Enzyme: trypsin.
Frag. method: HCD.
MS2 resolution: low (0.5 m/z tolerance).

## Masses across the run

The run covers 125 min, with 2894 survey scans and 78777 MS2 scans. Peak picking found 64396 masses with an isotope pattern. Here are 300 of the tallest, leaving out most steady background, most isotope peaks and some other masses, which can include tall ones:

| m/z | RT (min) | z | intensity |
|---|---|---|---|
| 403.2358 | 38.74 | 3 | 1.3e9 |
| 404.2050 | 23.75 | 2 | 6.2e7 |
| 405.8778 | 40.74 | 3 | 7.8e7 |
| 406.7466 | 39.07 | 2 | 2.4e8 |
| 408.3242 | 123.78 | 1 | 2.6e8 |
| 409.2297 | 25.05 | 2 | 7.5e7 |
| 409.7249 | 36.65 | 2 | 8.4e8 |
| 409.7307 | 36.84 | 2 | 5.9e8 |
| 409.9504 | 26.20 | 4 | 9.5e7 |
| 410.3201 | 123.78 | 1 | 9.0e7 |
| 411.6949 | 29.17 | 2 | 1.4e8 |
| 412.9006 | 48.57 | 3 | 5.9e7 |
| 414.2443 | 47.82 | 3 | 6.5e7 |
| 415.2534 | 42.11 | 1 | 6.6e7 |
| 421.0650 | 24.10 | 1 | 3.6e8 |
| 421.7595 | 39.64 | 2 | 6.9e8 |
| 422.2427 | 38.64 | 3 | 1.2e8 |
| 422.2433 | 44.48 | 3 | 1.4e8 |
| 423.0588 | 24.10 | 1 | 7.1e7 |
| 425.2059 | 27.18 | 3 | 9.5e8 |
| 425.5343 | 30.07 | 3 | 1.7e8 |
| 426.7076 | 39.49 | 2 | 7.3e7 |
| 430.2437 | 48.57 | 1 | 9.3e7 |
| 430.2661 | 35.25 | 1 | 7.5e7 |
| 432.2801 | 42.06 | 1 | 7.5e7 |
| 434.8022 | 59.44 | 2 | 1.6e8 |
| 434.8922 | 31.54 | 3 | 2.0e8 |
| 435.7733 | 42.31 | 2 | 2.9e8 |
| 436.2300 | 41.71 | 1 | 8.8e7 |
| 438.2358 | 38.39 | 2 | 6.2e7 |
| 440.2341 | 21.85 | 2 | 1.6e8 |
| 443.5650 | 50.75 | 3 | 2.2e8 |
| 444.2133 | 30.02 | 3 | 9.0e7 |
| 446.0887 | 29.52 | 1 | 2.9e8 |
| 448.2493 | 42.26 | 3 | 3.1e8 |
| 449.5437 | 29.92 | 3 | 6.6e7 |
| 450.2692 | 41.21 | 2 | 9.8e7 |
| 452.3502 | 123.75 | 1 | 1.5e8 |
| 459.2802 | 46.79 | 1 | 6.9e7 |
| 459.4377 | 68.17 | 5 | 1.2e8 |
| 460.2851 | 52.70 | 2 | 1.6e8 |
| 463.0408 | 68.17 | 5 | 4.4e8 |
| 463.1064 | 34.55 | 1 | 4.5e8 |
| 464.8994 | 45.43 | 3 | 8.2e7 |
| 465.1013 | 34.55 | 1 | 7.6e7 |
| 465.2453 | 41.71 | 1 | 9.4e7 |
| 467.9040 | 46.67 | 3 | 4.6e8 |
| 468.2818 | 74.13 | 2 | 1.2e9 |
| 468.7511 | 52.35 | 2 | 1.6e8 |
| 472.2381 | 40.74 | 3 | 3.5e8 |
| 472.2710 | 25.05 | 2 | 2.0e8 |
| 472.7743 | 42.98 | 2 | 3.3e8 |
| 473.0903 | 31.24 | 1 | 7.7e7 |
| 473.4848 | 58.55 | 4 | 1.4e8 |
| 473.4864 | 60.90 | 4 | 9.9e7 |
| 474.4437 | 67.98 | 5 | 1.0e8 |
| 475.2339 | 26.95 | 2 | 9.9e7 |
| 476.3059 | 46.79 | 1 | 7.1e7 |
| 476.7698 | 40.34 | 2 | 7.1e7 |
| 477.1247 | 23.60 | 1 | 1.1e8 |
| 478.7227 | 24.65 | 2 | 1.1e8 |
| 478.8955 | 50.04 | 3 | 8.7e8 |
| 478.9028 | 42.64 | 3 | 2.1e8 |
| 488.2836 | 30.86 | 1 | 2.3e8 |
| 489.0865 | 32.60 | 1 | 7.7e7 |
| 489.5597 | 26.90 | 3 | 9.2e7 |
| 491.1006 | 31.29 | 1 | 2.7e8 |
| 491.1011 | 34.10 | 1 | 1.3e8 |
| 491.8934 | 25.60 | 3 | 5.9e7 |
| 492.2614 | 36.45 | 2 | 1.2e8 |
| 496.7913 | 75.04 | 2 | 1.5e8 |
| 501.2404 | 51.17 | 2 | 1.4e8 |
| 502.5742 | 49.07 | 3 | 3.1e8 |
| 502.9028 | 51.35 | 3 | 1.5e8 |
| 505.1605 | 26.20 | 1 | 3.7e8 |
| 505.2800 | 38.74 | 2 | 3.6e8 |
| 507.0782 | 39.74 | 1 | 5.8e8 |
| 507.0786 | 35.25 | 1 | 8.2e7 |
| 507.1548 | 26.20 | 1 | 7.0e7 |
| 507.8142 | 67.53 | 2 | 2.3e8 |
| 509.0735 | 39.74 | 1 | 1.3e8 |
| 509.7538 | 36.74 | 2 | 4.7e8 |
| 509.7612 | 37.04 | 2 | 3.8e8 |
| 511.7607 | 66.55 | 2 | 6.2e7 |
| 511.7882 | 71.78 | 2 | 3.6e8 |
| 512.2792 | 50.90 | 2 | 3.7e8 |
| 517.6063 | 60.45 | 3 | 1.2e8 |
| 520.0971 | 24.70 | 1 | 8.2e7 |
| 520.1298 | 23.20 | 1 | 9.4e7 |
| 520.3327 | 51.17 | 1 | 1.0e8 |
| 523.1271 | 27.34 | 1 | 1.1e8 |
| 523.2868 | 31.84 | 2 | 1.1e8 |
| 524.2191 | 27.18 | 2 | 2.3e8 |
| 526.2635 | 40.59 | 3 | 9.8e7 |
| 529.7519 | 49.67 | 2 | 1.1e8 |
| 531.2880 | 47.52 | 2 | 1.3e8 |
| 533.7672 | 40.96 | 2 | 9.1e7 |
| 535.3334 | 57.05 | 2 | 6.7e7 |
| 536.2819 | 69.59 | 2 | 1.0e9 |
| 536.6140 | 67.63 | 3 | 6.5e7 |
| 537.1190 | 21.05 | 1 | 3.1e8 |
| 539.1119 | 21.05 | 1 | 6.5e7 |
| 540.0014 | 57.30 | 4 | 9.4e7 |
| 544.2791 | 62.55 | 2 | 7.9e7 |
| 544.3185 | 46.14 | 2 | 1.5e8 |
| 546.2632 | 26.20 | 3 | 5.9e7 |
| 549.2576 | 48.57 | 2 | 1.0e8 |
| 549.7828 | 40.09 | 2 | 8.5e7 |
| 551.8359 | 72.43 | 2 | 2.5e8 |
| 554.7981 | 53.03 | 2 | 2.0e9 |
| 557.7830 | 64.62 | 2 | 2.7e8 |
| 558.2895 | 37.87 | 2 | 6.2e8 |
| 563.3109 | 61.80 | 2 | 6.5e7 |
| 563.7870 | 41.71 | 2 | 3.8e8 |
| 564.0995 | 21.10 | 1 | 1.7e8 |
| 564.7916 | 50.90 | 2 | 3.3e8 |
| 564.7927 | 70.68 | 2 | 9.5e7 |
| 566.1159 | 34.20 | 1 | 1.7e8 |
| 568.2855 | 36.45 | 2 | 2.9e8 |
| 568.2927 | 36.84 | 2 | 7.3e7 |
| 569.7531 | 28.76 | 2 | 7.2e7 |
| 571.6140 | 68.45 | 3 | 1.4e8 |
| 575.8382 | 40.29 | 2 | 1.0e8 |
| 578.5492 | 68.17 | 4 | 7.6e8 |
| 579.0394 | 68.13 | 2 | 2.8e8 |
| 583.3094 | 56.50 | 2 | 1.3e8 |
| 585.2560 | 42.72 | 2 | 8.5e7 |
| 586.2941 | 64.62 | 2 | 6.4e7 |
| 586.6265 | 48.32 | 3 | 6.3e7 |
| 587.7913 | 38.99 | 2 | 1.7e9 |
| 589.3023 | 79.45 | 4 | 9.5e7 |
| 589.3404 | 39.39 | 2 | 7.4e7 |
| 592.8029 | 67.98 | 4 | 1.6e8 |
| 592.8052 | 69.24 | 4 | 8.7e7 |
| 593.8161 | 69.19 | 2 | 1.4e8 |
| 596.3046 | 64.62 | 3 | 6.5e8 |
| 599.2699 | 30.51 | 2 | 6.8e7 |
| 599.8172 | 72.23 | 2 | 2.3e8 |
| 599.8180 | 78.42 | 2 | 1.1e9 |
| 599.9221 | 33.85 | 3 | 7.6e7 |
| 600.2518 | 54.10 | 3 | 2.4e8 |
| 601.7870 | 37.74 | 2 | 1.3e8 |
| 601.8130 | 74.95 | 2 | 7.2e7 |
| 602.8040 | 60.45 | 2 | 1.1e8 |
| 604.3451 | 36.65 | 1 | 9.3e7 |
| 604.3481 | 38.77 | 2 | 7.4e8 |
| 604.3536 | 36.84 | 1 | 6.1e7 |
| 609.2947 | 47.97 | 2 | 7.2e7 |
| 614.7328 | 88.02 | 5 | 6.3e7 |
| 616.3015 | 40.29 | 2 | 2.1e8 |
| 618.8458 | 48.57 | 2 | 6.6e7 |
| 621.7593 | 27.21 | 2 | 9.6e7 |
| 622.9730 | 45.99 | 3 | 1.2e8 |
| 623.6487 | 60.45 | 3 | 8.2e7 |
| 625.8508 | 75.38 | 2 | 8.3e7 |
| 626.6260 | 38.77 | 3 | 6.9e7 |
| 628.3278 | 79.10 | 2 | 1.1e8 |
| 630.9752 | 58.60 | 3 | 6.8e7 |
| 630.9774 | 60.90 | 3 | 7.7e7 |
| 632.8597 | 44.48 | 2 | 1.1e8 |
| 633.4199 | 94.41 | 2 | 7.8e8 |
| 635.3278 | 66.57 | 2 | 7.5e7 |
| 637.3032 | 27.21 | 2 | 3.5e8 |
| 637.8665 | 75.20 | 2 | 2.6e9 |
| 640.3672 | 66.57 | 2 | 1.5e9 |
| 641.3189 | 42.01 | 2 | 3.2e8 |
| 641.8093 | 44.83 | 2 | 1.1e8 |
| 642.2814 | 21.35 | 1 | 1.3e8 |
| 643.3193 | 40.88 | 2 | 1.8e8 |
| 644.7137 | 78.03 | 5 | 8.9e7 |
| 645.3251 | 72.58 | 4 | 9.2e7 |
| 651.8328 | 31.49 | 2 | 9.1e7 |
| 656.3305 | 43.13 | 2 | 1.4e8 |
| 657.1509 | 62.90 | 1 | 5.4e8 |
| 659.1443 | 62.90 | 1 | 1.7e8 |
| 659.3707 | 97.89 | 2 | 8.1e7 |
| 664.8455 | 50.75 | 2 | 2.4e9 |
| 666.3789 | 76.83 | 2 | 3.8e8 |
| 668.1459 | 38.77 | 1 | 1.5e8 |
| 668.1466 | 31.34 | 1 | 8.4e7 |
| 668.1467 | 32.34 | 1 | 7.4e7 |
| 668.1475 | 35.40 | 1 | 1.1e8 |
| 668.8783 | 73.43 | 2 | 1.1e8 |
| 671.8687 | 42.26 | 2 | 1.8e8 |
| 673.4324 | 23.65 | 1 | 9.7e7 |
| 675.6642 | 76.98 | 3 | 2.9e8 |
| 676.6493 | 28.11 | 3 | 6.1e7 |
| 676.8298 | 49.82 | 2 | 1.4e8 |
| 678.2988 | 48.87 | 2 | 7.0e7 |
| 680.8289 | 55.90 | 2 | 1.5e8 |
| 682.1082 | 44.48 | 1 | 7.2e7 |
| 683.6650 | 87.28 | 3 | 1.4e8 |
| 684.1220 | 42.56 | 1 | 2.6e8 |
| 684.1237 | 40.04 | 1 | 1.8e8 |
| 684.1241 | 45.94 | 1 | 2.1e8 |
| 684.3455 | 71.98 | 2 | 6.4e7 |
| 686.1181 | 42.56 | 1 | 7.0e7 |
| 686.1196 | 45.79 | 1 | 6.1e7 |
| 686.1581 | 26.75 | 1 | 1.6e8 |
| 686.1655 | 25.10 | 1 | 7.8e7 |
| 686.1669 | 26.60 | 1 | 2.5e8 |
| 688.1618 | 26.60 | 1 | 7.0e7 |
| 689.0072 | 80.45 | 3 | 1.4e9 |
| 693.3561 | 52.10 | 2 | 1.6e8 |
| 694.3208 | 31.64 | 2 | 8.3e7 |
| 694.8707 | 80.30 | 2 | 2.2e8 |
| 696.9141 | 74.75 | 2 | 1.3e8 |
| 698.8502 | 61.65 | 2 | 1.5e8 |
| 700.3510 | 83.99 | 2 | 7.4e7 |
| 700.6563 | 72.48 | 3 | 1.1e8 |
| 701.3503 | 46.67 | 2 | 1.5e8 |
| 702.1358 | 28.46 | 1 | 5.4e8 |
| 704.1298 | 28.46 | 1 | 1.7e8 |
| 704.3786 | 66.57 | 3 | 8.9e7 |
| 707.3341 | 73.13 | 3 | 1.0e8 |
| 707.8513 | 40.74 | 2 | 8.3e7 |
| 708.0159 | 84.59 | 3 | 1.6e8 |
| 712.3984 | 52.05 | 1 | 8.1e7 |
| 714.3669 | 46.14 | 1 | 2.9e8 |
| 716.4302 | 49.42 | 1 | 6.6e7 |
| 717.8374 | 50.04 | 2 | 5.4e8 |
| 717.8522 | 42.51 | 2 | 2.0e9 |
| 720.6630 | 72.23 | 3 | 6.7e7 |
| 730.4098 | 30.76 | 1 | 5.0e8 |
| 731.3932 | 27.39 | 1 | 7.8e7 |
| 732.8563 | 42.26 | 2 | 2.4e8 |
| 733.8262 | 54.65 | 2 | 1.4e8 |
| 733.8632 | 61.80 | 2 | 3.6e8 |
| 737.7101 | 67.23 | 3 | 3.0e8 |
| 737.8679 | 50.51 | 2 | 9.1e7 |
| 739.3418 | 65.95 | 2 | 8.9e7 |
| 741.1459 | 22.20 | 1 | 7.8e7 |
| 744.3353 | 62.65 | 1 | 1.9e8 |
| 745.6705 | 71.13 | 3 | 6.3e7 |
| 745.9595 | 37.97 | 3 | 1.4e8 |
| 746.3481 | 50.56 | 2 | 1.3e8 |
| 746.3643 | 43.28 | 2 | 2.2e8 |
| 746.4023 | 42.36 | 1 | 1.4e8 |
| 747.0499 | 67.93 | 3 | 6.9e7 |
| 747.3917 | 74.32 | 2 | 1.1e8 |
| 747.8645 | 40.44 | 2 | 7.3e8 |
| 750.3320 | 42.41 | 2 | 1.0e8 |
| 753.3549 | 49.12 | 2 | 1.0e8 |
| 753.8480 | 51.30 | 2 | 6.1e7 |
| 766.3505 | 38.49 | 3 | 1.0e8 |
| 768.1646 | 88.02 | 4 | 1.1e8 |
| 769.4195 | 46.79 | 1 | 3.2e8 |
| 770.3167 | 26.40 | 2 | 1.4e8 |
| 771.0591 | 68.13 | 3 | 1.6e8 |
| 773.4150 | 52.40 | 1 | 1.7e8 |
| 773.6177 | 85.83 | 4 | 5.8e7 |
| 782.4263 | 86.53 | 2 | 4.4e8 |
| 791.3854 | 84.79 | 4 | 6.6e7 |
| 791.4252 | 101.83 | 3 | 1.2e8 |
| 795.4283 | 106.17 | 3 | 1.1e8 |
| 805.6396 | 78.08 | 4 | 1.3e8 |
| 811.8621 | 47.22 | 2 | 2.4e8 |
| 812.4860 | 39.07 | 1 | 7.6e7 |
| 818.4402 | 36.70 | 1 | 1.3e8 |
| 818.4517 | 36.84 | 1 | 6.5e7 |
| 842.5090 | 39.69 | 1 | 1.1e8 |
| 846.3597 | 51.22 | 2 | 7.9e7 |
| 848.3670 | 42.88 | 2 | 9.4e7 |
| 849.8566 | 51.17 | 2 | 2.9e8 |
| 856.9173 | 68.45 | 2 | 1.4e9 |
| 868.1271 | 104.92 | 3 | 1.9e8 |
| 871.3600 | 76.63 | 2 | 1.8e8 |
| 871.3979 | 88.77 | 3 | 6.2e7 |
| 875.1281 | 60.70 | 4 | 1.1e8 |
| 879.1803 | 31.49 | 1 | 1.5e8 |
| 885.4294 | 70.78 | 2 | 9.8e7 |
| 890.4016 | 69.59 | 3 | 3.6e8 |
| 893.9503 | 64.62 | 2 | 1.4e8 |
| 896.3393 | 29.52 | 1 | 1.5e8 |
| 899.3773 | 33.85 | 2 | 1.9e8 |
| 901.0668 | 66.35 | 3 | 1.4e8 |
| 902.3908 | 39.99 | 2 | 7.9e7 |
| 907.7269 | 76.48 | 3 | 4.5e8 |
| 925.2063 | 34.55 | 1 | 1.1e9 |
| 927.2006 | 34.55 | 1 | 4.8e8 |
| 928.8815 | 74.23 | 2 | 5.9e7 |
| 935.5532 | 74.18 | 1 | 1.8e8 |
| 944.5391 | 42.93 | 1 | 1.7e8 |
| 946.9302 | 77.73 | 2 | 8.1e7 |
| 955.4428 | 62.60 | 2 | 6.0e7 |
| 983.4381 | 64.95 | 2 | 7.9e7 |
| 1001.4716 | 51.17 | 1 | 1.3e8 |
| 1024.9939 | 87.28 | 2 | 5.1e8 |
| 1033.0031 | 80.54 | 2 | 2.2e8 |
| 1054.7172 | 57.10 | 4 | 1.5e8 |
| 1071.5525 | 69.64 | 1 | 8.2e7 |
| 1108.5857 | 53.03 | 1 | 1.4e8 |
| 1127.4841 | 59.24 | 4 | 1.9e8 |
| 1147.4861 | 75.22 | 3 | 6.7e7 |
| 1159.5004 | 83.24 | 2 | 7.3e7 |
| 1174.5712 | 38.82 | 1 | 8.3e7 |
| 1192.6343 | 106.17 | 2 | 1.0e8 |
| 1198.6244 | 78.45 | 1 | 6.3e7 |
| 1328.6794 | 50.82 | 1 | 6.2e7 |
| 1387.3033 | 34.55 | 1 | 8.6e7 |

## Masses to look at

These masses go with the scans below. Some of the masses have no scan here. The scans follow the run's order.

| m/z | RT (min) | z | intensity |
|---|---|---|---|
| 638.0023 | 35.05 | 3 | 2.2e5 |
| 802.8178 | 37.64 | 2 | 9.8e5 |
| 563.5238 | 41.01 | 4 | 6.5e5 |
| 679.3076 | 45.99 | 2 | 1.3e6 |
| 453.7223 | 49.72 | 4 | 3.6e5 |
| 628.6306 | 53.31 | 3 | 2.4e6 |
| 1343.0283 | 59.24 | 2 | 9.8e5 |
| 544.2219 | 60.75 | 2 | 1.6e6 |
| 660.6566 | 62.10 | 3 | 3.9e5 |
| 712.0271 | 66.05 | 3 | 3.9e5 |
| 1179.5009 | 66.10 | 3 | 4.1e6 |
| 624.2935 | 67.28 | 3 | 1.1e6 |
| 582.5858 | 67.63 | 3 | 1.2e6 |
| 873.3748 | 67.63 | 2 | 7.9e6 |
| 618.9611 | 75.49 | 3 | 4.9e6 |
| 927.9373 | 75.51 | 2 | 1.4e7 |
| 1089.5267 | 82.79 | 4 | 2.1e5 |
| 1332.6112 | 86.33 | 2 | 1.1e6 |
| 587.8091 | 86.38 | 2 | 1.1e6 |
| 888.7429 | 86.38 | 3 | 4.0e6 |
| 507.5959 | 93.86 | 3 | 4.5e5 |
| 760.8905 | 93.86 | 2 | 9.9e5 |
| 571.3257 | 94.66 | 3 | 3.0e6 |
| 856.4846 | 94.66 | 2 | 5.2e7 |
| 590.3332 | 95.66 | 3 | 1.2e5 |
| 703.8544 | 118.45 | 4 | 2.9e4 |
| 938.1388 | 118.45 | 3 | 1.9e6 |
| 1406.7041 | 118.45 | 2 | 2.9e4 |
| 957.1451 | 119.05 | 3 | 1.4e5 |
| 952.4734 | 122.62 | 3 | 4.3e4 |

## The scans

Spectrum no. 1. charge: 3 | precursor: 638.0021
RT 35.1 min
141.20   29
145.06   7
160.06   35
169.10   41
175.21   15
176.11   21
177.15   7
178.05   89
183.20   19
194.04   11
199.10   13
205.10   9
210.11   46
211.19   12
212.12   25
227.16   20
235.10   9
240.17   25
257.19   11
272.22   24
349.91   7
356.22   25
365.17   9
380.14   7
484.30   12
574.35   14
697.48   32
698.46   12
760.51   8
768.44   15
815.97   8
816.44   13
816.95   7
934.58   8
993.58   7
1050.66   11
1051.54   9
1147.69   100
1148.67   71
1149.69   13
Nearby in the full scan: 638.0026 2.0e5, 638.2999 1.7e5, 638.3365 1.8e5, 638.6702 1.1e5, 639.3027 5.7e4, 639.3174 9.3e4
Fragment ions: y1 +R (175.21), y2 +P (272.22), y6 (697.48), y7 +A (768.44), y10 +PGA (993.58), y11 +G (1050.66), y12 +P (1147.69), y12++ (574.35), y16++ (815.97), b2 +AP (169.10), a2 (141.20), y6 isotope (698.46), y12 isotope (1148.67)
Leading candidate: APLPEEKPGPGAAPQAEPR [confident, 99%]

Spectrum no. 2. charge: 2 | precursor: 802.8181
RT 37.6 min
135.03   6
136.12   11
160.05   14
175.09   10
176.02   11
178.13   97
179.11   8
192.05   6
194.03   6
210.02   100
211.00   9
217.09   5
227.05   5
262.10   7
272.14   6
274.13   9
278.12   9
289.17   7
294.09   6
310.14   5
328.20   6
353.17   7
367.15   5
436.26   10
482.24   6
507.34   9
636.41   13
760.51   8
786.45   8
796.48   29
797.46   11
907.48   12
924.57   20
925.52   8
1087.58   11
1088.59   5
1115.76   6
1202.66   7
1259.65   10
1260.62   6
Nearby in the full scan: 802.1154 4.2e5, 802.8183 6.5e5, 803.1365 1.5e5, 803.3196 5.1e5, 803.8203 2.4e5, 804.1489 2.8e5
Fragment ions: y1 +R (175.09), y2 +N (289.17), y3 +F (436.26), y4 +A (507.34), y5 +E (636.41), y6 +C(cam) (796.48), y7 +Q (924.57), y8 +Y (1087.58), y9 +D (1202.66), y10 +G (1259.65), y2-NH3 (272.14), y7-NH3 (907.48), b2-H2O (227.05), b3-H2O (328.20), a2 (217.09), immonium Y (136.12), y6 isotope (797.46), y7 isotope (925.52), y8 isotope (1088.59), y10 isotope (1260.62)
Leading candidate: EDTGDYQC(cam)EAFNR [confident, 99%]

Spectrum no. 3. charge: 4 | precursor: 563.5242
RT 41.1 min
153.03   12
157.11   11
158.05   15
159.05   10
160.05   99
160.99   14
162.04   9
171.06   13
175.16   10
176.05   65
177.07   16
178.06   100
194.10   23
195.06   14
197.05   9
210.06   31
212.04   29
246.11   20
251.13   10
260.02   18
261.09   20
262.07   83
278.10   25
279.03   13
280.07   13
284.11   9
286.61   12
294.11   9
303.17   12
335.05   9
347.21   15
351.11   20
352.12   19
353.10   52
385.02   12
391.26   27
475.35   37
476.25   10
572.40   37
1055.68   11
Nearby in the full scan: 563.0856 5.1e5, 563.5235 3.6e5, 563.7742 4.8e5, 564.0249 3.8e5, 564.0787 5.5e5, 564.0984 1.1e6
Fragment ions: no assignments
Leading candidate: no reliable match

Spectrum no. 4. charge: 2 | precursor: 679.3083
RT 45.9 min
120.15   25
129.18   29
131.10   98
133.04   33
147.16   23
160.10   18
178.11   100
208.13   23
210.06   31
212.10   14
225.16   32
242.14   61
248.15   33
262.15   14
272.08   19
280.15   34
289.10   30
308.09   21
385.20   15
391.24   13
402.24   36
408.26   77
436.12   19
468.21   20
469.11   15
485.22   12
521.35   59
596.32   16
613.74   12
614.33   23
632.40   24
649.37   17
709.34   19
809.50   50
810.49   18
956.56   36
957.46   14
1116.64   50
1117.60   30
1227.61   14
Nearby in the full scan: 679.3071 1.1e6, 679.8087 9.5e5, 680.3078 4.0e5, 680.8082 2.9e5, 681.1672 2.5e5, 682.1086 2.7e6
Fragment ions: y1 +K (147.16), y2 +T (248.15), y3 +C(cam) (408.26), y4 +L (521.35), y5 +Q (649.37), y6 +C(cam) (809.50), y7 +F (956.56), y8 +C(cam) (1116.64), b2 +LQ (242.14), b3 +C(cam) (402.24), b5 +FC(cam) (709.34), y1-H2O (129.18), y3-NH3 (391.24), y5-NH3 (632.40), y9-NH3 (1227.61), b2-NH3 (225.16), b3-NH3 (385.20), immonium F (120.15), y6 isotope (810.49), y7 isotope (957.46), y8 isotope (1117.60)
Leading candidate: LQC(cam)FC(cam)QLC(cam)TK [confident, 99%]

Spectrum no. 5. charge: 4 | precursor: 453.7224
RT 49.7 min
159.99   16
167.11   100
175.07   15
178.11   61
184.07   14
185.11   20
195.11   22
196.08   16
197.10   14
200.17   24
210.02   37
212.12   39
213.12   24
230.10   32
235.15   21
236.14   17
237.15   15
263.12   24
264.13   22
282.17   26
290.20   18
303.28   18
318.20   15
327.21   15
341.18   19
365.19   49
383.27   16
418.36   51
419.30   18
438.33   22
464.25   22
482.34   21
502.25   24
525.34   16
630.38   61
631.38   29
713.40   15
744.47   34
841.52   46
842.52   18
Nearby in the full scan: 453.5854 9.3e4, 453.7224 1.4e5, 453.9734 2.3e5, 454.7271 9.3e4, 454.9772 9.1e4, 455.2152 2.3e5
Fragment ions: y2 +RK (303.28), y3 +D (418.36), y5 +PD (630.38), y7 +PN (841.52), b1 +(cam)-H (195.11), b2 +S (282.17), b3 +T (383.27), b4 +V (482.34), b3-H2O (365.19), b4-H2O (464.25), a1 (167.11), y6 or b6 (744.47), y3 isotope (419.30), y5 isotope (631.38), y7 isotope (842.52)
Leading candidate: (cam)-HSTVFDNLPNPDDRK [tentative, 55%]; H(cam)STVFDNLPNPDDRK [doubtful, 35%]
These differ only in where the modification sits.

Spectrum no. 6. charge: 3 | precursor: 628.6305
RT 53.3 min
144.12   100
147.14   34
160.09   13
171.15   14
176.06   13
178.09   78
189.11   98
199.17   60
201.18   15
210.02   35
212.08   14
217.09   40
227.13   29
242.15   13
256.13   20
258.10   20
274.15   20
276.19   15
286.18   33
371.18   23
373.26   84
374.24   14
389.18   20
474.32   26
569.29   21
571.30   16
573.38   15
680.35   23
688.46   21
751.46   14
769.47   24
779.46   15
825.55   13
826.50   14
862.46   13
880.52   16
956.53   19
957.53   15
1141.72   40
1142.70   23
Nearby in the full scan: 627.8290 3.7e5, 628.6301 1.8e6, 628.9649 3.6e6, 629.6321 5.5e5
Fragment ions: y1 +K (147.14), y2 +E (276.19), y3 +P (373.26), y4 +T (474.32), y5 +V (573.38), y6 +D (688.46), y7 +H (825.55), y8 +M (956.53), y10 +GQ (1141.72), y10++ (571.30), b2 +DT (217.09), b3 +G (274.15), b4 +D (389.18), y2-H2O (258.10), b2-H2O (199.17), b3-H2O (256.13), b4-H2O (371.18), a2 (189.11), y3 isotope (374.24), y8 isotope (957.53), y10 isotope (1142.70)
Leading candidate: DTGDLLQGQMHDVTPEK [confident, 99%]

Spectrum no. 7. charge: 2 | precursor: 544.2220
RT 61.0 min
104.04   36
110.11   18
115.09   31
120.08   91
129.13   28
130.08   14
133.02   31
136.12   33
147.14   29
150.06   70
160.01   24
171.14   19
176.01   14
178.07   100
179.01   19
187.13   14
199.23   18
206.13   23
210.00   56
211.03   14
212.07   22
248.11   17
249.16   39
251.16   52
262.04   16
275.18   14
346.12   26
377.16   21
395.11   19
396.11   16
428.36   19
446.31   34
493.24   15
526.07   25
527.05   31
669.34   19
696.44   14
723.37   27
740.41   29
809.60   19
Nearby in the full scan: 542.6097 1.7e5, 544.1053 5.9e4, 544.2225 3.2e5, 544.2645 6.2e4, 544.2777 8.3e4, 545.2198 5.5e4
Fragment ions: y1 +M (150.06), y2 +V (249.16), b2 +C(cam)S (248.11), b3 +F (395.11), b5 +C(cam)N (669.34), b6 +A (740.41), b3-H2O (377.16), b6-NH3 (723.37), a1 (133.02), immonium M (104.04), immonium F (120.08)
Leading candidate: C(cam)SFC(cam)NAVVM [confident, 99%]

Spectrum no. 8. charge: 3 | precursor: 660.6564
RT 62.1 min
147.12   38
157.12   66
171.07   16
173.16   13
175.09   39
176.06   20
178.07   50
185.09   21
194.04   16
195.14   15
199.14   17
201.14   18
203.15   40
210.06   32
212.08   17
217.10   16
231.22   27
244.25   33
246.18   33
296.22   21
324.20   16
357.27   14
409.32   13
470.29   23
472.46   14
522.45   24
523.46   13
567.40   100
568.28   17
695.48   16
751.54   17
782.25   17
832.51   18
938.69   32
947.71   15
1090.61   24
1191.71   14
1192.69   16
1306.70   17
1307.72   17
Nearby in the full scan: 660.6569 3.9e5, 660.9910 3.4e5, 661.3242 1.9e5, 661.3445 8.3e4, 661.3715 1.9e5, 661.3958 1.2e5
Fragment ions: y1 +K (147.12), y2 +V (246.18), y4 +LL (472.46), b2 +SD (203.15), b4++ +DT (210.06), y9-NH3 (1090.61), b2-H2O (185.09), a2 (175.09)
Leading candidate: SDDTSNRPYLDEDLLVK [fairly confident, 90%]

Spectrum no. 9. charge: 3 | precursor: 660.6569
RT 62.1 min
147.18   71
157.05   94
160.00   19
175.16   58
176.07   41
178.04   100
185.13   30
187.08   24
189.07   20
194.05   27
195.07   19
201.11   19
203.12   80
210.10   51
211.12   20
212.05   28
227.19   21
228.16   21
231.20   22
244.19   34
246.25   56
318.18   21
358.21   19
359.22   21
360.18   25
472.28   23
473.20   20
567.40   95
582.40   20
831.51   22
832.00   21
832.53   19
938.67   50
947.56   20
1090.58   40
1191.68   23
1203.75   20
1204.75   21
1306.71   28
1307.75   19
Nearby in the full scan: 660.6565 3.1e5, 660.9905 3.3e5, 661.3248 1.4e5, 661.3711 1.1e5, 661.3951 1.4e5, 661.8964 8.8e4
Same precursor as scan 8 and at about the same time. Shared peaks include scan 8's b2, b4++, y1, y2 and y4.
Fragment ions: y1 +K (147.18), y2 +V (246.25), y3 +L (359.22), y4 +L (472.28), y7 +DED (831.51), y10 +PYL (1204.75), y14++ (832.00), b2 +SD (203.12), b3 +D (318.18), b4++ +T (210.10), y9-NH3 (1090.58), b2-H2O (185.13), a2 (175.16)
Leading candidate: SDDTSNRPYLDEDLLVK [confident, 99%]

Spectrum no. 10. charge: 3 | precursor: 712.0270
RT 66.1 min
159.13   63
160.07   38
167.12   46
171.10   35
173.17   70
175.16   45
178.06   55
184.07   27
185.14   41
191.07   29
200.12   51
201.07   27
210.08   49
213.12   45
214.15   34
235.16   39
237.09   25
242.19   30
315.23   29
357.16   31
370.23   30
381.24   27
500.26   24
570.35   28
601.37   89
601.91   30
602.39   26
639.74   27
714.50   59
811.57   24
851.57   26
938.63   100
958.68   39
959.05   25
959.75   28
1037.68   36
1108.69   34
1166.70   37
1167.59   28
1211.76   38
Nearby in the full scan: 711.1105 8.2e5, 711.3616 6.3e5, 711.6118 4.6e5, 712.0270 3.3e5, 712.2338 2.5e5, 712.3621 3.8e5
Fragment ions: y1 +R (175.16), y5++ (237.09), y6 +Q (601.37), y7 +I (714.50), y8 +H (851.57), y9 +S (938.63), y10 +V (1037.68), y11 +A (1108.69), y19++ (958.68), y19+++ (639.74), a2 (191.07), a5 (500.26)
Leading candidate: FAPPDVQAAEAVSHIQSGGPR [fairly confident, 90%]

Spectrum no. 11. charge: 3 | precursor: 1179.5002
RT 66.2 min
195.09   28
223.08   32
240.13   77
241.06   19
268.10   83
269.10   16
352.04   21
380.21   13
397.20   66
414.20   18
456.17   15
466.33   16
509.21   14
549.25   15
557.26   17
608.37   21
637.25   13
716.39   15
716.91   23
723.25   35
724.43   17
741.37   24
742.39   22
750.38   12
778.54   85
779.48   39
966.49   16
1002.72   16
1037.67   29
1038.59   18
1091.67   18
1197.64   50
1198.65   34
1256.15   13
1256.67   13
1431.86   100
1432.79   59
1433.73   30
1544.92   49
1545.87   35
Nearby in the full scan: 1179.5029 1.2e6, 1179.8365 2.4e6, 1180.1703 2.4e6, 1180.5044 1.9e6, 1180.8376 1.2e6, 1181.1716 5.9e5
Fragment ions: y17++ (1002.72), y5-NH3 (557.26)
Leading candidate: SFC(cam)GAHAMC(cam)QNLPGSFQC(cam)VC(cam)DQGYEGARDGR isolated at M+1 [doubtful, 25%]

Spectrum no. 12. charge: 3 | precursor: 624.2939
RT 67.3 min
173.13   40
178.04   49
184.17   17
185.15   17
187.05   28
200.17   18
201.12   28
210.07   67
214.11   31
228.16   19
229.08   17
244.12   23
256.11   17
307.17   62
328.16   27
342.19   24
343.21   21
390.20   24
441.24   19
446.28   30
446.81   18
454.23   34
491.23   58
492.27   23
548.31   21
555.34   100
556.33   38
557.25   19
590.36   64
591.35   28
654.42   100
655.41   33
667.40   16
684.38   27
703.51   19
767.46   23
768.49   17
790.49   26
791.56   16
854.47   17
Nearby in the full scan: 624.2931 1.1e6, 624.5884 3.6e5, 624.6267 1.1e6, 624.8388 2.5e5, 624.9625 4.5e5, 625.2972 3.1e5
Fragment ions: y2 +C(cam)K (307.17), y3 +M(ox) (454.23), y4 +T (555.34), y5 +V (654.42), y6 +I (767.46), y7 +S (854.47), b2 +VN (214.11), b3 +N (328.16), b4 +L (441.24), b6 +DQ (684.38), b6-NH3 (667.40), y5 isotope (655.41)
Leading candidate: VNNLDQFGESIVTM(ox)C(cam)K [confident, 99%]

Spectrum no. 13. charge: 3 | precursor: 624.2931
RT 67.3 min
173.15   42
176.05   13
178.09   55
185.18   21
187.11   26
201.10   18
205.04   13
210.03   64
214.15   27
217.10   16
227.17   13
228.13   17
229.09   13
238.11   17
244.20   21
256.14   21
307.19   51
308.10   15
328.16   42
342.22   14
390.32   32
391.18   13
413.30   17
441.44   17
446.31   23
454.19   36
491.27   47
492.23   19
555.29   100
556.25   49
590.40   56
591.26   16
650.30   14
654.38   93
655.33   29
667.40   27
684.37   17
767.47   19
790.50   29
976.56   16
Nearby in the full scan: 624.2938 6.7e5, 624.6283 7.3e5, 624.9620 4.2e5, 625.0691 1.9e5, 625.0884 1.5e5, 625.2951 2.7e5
Same precursor as scan 12 and at about the same time. Shared peaks include scan 12's b2, b3, b6, y2, y3, y4, y5 and y6.
Fragment ions: y2 +C(cam)K (307.19), y3 +M(ox) (454.19), y4 +T (555.29), y5 +V (654.38), y6 +I (767.47), b2 +VN (214.15), b3 +N (328.16), b6 +LDQ (684.37), b6-NH3 (667.40), a4 (413.30), y5 isotope (655.33)
Leading candidate: VNNLDQFGESIVTM(ox)C(cam)K [confident, 99%]

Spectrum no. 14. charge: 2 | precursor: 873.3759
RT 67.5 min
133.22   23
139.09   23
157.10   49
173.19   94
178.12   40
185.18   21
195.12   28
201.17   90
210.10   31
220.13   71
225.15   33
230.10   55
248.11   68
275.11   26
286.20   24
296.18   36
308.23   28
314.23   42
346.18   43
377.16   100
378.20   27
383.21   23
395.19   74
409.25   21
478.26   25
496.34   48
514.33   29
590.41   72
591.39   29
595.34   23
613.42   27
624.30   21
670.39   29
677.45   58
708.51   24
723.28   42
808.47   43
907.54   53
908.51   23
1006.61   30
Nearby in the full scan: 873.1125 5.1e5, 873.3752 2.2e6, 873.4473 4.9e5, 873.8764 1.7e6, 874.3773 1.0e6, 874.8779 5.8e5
Against scan 7, the neutral mass is about 658.31 Da heavier. The peaks in common include that scan's b2 and b3. Shifted by that mass: that scan's y1 to 808.47 (y7 here), y2 to 907.54 (y8 here).
Fragment ions: y5 (590.41), y6 +S (677.45), y7 +M (808.47), y8 +V (907.54), y9 +V (1006.61), b2 +C(cam)S (248.11), b3 +F (395.19), b2-H2O (230.10), b3-H2O (377.16), b6-NH3 (723.28), a1 (133.22), a2 (220.13), b3-H2O isotope (378.20), y5 isotope (591.39), y8 isotope (908.51)
Leading candidate: C(cam)SFC(cam)NAVVMSHGTLY [confident, 99%]

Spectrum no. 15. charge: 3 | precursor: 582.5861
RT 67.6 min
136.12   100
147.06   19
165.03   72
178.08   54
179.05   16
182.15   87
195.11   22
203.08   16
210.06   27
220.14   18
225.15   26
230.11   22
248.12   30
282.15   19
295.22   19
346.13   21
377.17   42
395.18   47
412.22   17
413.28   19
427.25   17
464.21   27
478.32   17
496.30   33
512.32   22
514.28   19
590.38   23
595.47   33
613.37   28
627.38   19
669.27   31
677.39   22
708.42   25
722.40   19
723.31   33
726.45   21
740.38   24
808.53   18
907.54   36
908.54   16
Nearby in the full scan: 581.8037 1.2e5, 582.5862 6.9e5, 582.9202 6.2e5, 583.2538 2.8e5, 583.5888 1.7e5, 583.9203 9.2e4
Same neutral mass as scan 14, in a different charge state and at about the same time. The peaks in common include scan 14's b2, b3, y5, y6, y7 and y8.
Fragment ions: y1 +Y (182.15), y2 +L (295.22), y5 +HGT (590.38), y6 +S (677.39), y7 +M (808.53), y8 +V (907.54), b2 +C(cam)S (248.12), b3 +F (395.18), b5 +C(cam)N (669.27), b6 +A (740.38), b13++ (726.45), b2-H2O (230.11), b3-H2O (377.17), b6-NH3 (723.31), a2 (220.14), immonium Y (136.12), y8 isotope (908.54)
Leading candidate: C(cam)SFC(cam)NAVVMSHGTLY [confident, 99%]

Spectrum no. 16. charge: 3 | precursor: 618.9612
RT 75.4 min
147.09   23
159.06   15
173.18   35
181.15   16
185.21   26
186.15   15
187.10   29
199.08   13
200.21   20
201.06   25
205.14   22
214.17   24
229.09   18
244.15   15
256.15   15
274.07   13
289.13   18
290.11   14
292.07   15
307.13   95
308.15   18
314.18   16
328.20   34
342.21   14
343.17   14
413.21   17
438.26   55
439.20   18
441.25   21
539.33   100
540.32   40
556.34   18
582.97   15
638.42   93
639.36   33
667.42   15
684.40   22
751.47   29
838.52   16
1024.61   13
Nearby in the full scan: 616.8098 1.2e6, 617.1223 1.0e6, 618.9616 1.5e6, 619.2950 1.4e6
Relative to scan 13, the neutral mass is about 16.00 Da lighter. Recurring here: that scan's b2, b3, b6 and y2. Moved by the same mass: that scan's y3 to 438.26, y4 to 539.33, y5 to 638.42, y6 to 751.47.
Fragment ions: y1 +K (147.09), y2 +C(cam) (307.13), y3 +M (438.26), y4 +T (539.33), y5 +V (638.42), y6 +I (751.47), y7 +S (838.52), y9 +GE (1024.61), b2 +VN (214.17), b3 +N (328.20), b4 +L (441.25), b5 +D (556.34), b6 +Q (684.40), y2-H2O (289.13), b6-NH3 (667.42), y3 isotope (439.20), y4 isotope (540.32), y5 isotope (639.36)
Leading candidate: VNNLDQFGESIVTMC(cam)K [confident, 99%]

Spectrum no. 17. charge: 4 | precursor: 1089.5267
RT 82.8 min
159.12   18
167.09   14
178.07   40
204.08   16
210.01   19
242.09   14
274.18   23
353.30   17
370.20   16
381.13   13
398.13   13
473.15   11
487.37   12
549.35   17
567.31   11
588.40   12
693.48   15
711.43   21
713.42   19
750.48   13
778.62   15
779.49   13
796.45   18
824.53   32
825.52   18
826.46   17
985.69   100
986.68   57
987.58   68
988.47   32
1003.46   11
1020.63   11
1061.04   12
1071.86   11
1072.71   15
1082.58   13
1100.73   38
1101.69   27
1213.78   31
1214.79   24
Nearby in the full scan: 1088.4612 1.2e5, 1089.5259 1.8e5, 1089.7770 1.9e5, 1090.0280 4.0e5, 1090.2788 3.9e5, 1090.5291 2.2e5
Fragment ions: no assignments
Leading candidate: unidentified

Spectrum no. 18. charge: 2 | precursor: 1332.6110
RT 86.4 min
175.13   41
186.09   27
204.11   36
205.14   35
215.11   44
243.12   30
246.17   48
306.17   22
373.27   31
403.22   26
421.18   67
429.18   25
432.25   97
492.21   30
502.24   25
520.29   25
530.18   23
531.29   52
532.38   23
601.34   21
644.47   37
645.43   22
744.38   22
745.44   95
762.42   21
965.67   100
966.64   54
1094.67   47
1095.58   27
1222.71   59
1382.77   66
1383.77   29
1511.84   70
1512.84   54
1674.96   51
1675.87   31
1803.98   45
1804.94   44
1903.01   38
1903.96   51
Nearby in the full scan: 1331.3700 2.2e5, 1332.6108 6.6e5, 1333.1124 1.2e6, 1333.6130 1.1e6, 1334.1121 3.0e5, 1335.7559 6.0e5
Fragment ions: y1 +R (175.13), y2 +A (246.17), y4 +GE (432.25), y5 +V (531.29), y6 +L (644.47), y7 +T (745.44), y9 +GY (965.67), y10 +E (1094.67), y11 +Q (1222.71), y12 +C(cam) (1382.77), y13 +E (1511.84), y14 +Y (1674.96), y15 +E (1803.98), y16 +V (1903.01), b2 +EI (243.12), b7 (762.42), b4-H2O (429.18), b5-H2O (530.18), b7-H2O (744.38), a2 (215.11), a5 (520.29), y5 isotope (532.38), y9 isotope (966.64), y10 isotope (1095.58), y12 isotope (1383.77), y13 isotope (1512.84), y14 isotope (1675.87), y15 isotope (1804.94), y16 isotope (1903.96)
Leading candidate: EIFGTDVVEYEC(cam)QEGYTLVGEAR [confident, 99%]

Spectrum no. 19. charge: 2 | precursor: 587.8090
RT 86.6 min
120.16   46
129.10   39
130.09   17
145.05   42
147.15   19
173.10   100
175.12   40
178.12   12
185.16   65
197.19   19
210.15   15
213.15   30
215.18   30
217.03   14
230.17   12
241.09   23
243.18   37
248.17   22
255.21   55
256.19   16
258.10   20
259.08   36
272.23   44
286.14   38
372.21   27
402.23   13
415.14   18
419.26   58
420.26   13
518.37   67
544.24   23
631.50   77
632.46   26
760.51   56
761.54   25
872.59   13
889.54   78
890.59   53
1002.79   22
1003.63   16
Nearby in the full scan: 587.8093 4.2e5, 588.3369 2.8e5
Fragment ions: y1 +R (175.12), y2 +P (272.23), y3 +F (419.26), y4 +V (518.37), y5 +I (631.50), y6 +E (760.51), y7 +E (889.54), y8 +I (1002.79), b1 +(carb)-E (173.10), b2 +I (286.14), b3 +E (415.14), b4 +E (544.24), y2-NH3 (255.21), y3-NH3 (402.23), y7-NH3 (872.59), a1 (145.05), a2 (258.10), immonium F (120.16), y3 isotope (420.26), y5 isotope (632.46), y6 isotope (761.54), y7 isotope (890.59), y8 isotope (1003.63)
Leading candidate: (carb)-EIEEIVFPR [fairly confident, 90%]

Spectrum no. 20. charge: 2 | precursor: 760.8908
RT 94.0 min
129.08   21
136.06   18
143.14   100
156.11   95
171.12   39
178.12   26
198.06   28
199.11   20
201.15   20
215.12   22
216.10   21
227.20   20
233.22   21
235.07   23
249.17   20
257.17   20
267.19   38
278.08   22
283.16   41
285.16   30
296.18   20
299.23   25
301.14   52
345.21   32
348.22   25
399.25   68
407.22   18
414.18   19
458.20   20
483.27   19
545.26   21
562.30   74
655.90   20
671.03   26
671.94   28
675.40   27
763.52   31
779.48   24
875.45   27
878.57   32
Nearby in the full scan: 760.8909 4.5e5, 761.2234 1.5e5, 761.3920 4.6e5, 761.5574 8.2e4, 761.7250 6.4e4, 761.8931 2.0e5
Fragment ions: y1 +H (156.11), y2 +E (285.16), y3 +N (399.25), y4 +Y (562.30), y5 +I (675.40), y7 +LS (875.45), b2 +GI (171.12), b3 +Q (299.23), y2-H2O (267.19), y4-NH3 (545.26), a2 (143.14), immonium Y (136.06)
Leading candidate: GIQSFLLSIYNEH [confident, 99%]

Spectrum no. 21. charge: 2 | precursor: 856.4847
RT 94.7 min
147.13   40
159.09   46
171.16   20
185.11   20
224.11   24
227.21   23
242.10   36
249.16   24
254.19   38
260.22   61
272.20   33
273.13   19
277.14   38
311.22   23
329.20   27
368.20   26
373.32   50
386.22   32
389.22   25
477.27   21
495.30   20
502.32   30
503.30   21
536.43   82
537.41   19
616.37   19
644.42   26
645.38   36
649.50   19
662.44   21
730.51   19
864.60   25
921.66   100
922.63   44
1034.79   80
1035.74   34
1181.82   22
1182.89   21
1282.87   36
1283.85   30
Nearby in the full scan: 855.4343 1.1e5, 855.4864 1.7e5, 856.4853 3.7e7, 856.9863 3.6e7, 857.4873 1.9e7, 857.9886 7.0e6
Fragment ions: y1 +K (147.13), y2 +L (260.22), y3 +L (373.32), y4 +Y (536.43), y5 +I (649.50), y7 +NT (864.60), y8 +G (921.66), y9 +L (1034.79), y10 +F (1181.82), y11 +T (1282.87), b2 +SA (159.09), b3 +I (272.20), b4 +G (329.20), b3-H2O (254.19), b4-H2O (311.22), y4 isotope (537.41), y8 isotope (922.63), y9 isotope (1035.74), y11 isotope (1283.85)
Leading candidate: SAIGTTFLGNTIYLLK [confident, 99%]

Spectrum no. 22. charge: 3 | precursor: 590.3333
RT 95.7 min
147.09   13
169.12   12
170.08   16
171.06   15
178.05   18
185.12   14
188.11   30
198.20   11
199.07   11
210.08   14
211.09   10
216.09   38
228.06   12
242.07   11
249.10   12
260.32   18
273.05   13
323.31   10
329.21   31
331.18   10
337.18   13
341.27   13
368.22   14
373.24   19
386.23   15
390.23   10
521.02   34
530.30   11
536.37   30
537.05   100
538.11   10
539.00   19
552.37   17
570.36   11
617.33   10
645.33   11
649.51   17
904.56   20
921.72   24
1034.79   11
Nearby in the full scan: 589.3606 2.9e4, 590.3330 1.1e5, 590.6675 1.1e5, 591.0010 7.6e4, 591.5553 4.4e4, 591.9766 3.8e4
Compared with scan 21, this peptide measures about 57.02 Da heavier. Recurring here: that scan's y1, y2, y3, y4, y5 and y9. Moved by the same mass: that scan's b2 to 216.09, b3 to 329.21, b4 to 386.23.
Fragment ions: y1 +K (147.09), y2 +L (260.32), y3 +L (373.24), y4 +Y (536.37), y5 +I (649.51), y9 (1034.79), b2 +(cam)-SA (216.09), b3 +I (329.21), b4 +G (386.23), b12++ (617.33), y8-NH3 (904.56), b2-H2O (198.20), b6-H2O (570.36), a2 (188.11), b4-H2O or b7++ (368.22)
Leading candidate: (cam)-SAIGTTFLGNTIYLLK [leaning, 75%]

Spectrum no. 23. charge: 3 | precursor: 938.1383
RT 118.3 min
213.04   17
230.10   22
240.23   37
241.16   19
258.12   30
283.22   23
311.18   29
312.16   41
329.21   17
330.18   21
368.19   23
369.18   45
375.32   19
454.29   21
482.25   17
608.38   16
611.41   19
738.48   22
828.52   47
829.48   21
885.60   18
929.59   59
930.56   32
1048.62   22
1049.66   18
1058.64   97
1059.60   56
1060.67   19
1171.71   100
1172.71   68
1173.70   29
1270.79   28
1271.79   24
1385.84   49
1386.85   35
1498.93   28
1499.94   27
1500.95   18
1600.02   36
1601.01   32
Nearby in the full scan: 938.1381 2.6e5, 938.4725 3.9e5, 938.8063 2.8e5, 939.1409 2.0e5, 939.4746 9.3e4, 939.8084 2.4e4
Fragment ions: y3 +LSR (375.32), y5 +HV (611.41), y7 +GC(cam) (828.52), y8 +T (929.59), y9 +E (1058.64), y10 +L (1171.71), y11 +V (1270.79), y12 +D (1385.84), y13 +L (1498.93), y14 +T (1600.02), b2 +QE (258.12), b3 +A (329.21), b2-H2O (240.23), b3-H2O (311.18), b3-NH3 (312.16), b4-H2O (368.19), b5-NH3 (482.25), b8-H2O (738.48), b9-H2O (885.60), b10-H2O (1048.62), y7 isotope (829.48), y8 isotope (930.56), y9 isotope (1059.60), y10 isotope (1172.71), y11 isotope (1271.79), y12 isotope (1386.85), y13 isotope (1499.94), y14 isotope (1601.01)
Leading candidate: QEAGLGSLFYFTLDVLETGC(cam)HVLSR [confident, 99%]

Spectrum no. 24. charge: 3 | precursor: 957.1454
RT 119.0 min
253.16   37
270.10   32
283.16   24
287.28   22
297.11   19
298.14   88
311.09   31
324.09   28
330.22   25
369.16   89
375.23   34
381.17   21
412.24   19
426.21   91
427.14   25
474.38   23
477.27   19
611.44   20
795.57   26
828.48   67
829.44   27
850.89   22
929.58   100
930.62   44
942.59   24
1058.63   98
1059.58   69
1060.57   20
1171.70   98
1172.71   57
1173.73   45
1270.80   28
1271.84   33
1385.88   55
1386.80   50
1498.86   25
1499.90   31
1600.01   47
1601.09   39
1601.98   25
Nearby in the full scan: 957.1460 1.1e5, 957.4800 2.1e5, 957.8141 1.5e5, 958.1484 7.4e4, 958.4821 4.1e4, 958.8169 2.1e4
Fragment ions: y3 +LSR (375.23), y4 +V (474.38), y5 +H (611.44), y7 +GC(cam) (828.48), y8 +T (929.58), y9 +E (1058.63), y10 +L (1171.70), y12 +DV (1385.88), y13 +L (1498.86), b2-H2O (297.11), b8-H2O (795.57), b9-H2O (942.59), a2 (287.28), y11 or b11 (1270.80), y14 or b14 (1600.01), y7 isotope (829.44), y8 isotope (930.62), y9 isotope (1059.58), y10 isotope (1172.71), y12 isotope (1386.80)
Leading candidate: QE(cam)AGLGSLFYFTLDVLETGC(cam)HVLSR [doubtful, 30%]

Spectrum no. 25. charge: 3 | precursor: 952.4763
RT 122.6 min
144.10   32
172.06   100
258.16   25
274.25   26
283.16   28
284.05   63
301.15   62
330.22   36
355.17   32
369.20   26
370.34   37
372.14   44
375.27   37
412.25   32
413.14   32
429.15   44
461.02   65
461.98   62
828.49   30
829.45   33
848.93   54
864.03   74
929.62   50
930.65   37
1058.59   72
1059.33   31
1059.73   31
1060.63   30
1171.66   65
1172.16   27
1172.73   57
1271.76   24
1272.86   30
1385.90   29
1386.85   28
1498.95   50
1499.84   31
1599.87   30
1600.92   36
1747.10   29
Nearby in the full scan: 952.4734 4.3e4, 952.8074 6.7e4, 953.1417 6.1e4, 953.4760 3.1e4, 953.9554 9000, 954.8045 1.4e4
Relative to scan 23, the neutral mass is about 43.01 Da heavier. Recurring here: that scan's y3, y7, y8, y9, y10, y12 and y14. Shifted by that mass: that scan's b2 to 301.15, b3 to 372.14.
Fragment ions: y3 +LSR (375.27), y7 (828.49), y8 +T (929.62), y9 +E (1058.59), y10 +L (1171.66), y12 +DV (1385.90), y14 +TL (1599.87), y15 +F (1747.10), b1 +(carb)-Q (172.06), b2 +E (301.15), b3 +A (372.14), b4 +G (429.15), b2-H2O (283.16), b3-NH3 (355.17), a1 (144.10), y8 isotope (930.65), y12 isotope (1386.85), y14 isotope (1600.92)
Leading candidate: (carb)-QEAGLGSLFYFTLDVLETGC(cam)HVLSR [fairly confident, 90%]

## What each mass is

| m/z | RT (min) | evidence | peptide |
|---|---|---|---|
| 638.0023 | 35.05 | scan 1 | APLPEEKPGPGAAPQAEPR |
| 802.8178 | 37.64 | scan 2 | EDTGDYQC(cam)EAFNR |
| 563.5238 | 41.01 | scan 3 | no label |
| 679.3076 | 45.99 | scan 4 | LQC(cam)FC(cam)QLC(cam)TK |
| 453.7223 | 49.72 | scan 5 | (cam)-HSTVFDNLPNPDDRK (site uncertain) |
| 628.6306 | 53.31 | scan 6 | DTGDLLQGQMHDVTPEK |
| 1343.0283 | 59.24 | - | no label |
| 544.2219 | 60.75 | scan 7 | C(cam)SFC(cam)NAVVM |
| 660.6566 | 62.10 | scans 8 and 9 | SDDTSNRPYLDEDLLVK |
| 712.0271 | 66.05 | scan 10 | FAPPDVQAAEAVSHIQSGGPR |
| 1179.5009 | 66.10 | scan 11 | SFC(cam)GAHAMC(cam)QNLPGSFQC(cam)VC(cam)DQGYEGARDGR isolated at M+1 (only a guess) |
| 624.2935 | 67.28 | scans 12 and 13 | VNNLDQFGESIVTM(ox)C(cam)K |
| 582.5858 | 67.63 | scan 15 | C(cam)SFC(cam)NAVVMSHGTLY |
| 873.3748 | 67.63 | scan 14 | C(cam)SFC(cam)NAVVMSHGTLY |
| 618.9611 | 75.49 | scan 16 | VNNLDQFGESIVTMC(cam)K |
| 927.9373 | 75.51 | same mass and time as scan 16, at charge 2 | VNNLDQFGESIVTMC(cam)K |
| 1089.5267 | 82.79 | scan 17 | no label |
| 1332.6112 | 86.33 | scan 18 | EIFGTDVVEYEC(cam)QEGYTLVGEAR |
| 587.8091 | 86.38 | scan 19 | (carb)-EIEEIVFPR |
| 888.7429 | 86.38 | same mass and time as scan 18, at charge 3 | EIFGTDVVEYEC(cam)QEGYTLVGEAR |
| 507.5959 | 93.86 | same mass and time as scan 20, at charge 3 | GIQSFLLSIYNEH |
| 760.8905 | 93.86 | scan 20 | GIQSFLLSIYNEH |
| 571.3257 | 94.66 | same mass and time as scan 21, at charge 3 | SAIGTTFLGNTIYLLK |
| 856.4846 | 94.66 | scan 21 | SAIGTTFLGNTIYLLK |
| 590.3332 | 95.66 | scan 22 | (cam)-SAIGTTFLGNTIYLLK (uncertain) |
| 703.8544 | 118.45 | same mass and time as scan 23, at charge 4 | QEAGLGSLFYFTLDVLETGC(cam)HVLSR |
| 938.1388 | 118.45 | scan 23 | QEAGLGSLFYFTLDVLETGC(cam)HVLSR |
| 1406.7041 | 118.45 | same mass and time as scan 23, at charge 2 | QEAGLGSLFYFTLDVLETGC(cam)HVLSR |
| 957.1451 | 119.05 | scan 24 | QE(cam)AGLGSLFYFTLDVLETGC(cam)HVLSR (only a guess) |
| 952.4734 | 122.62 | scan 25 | (carb)-QEAGLGSLFYFTLDVLETGC(cam)HVLSR |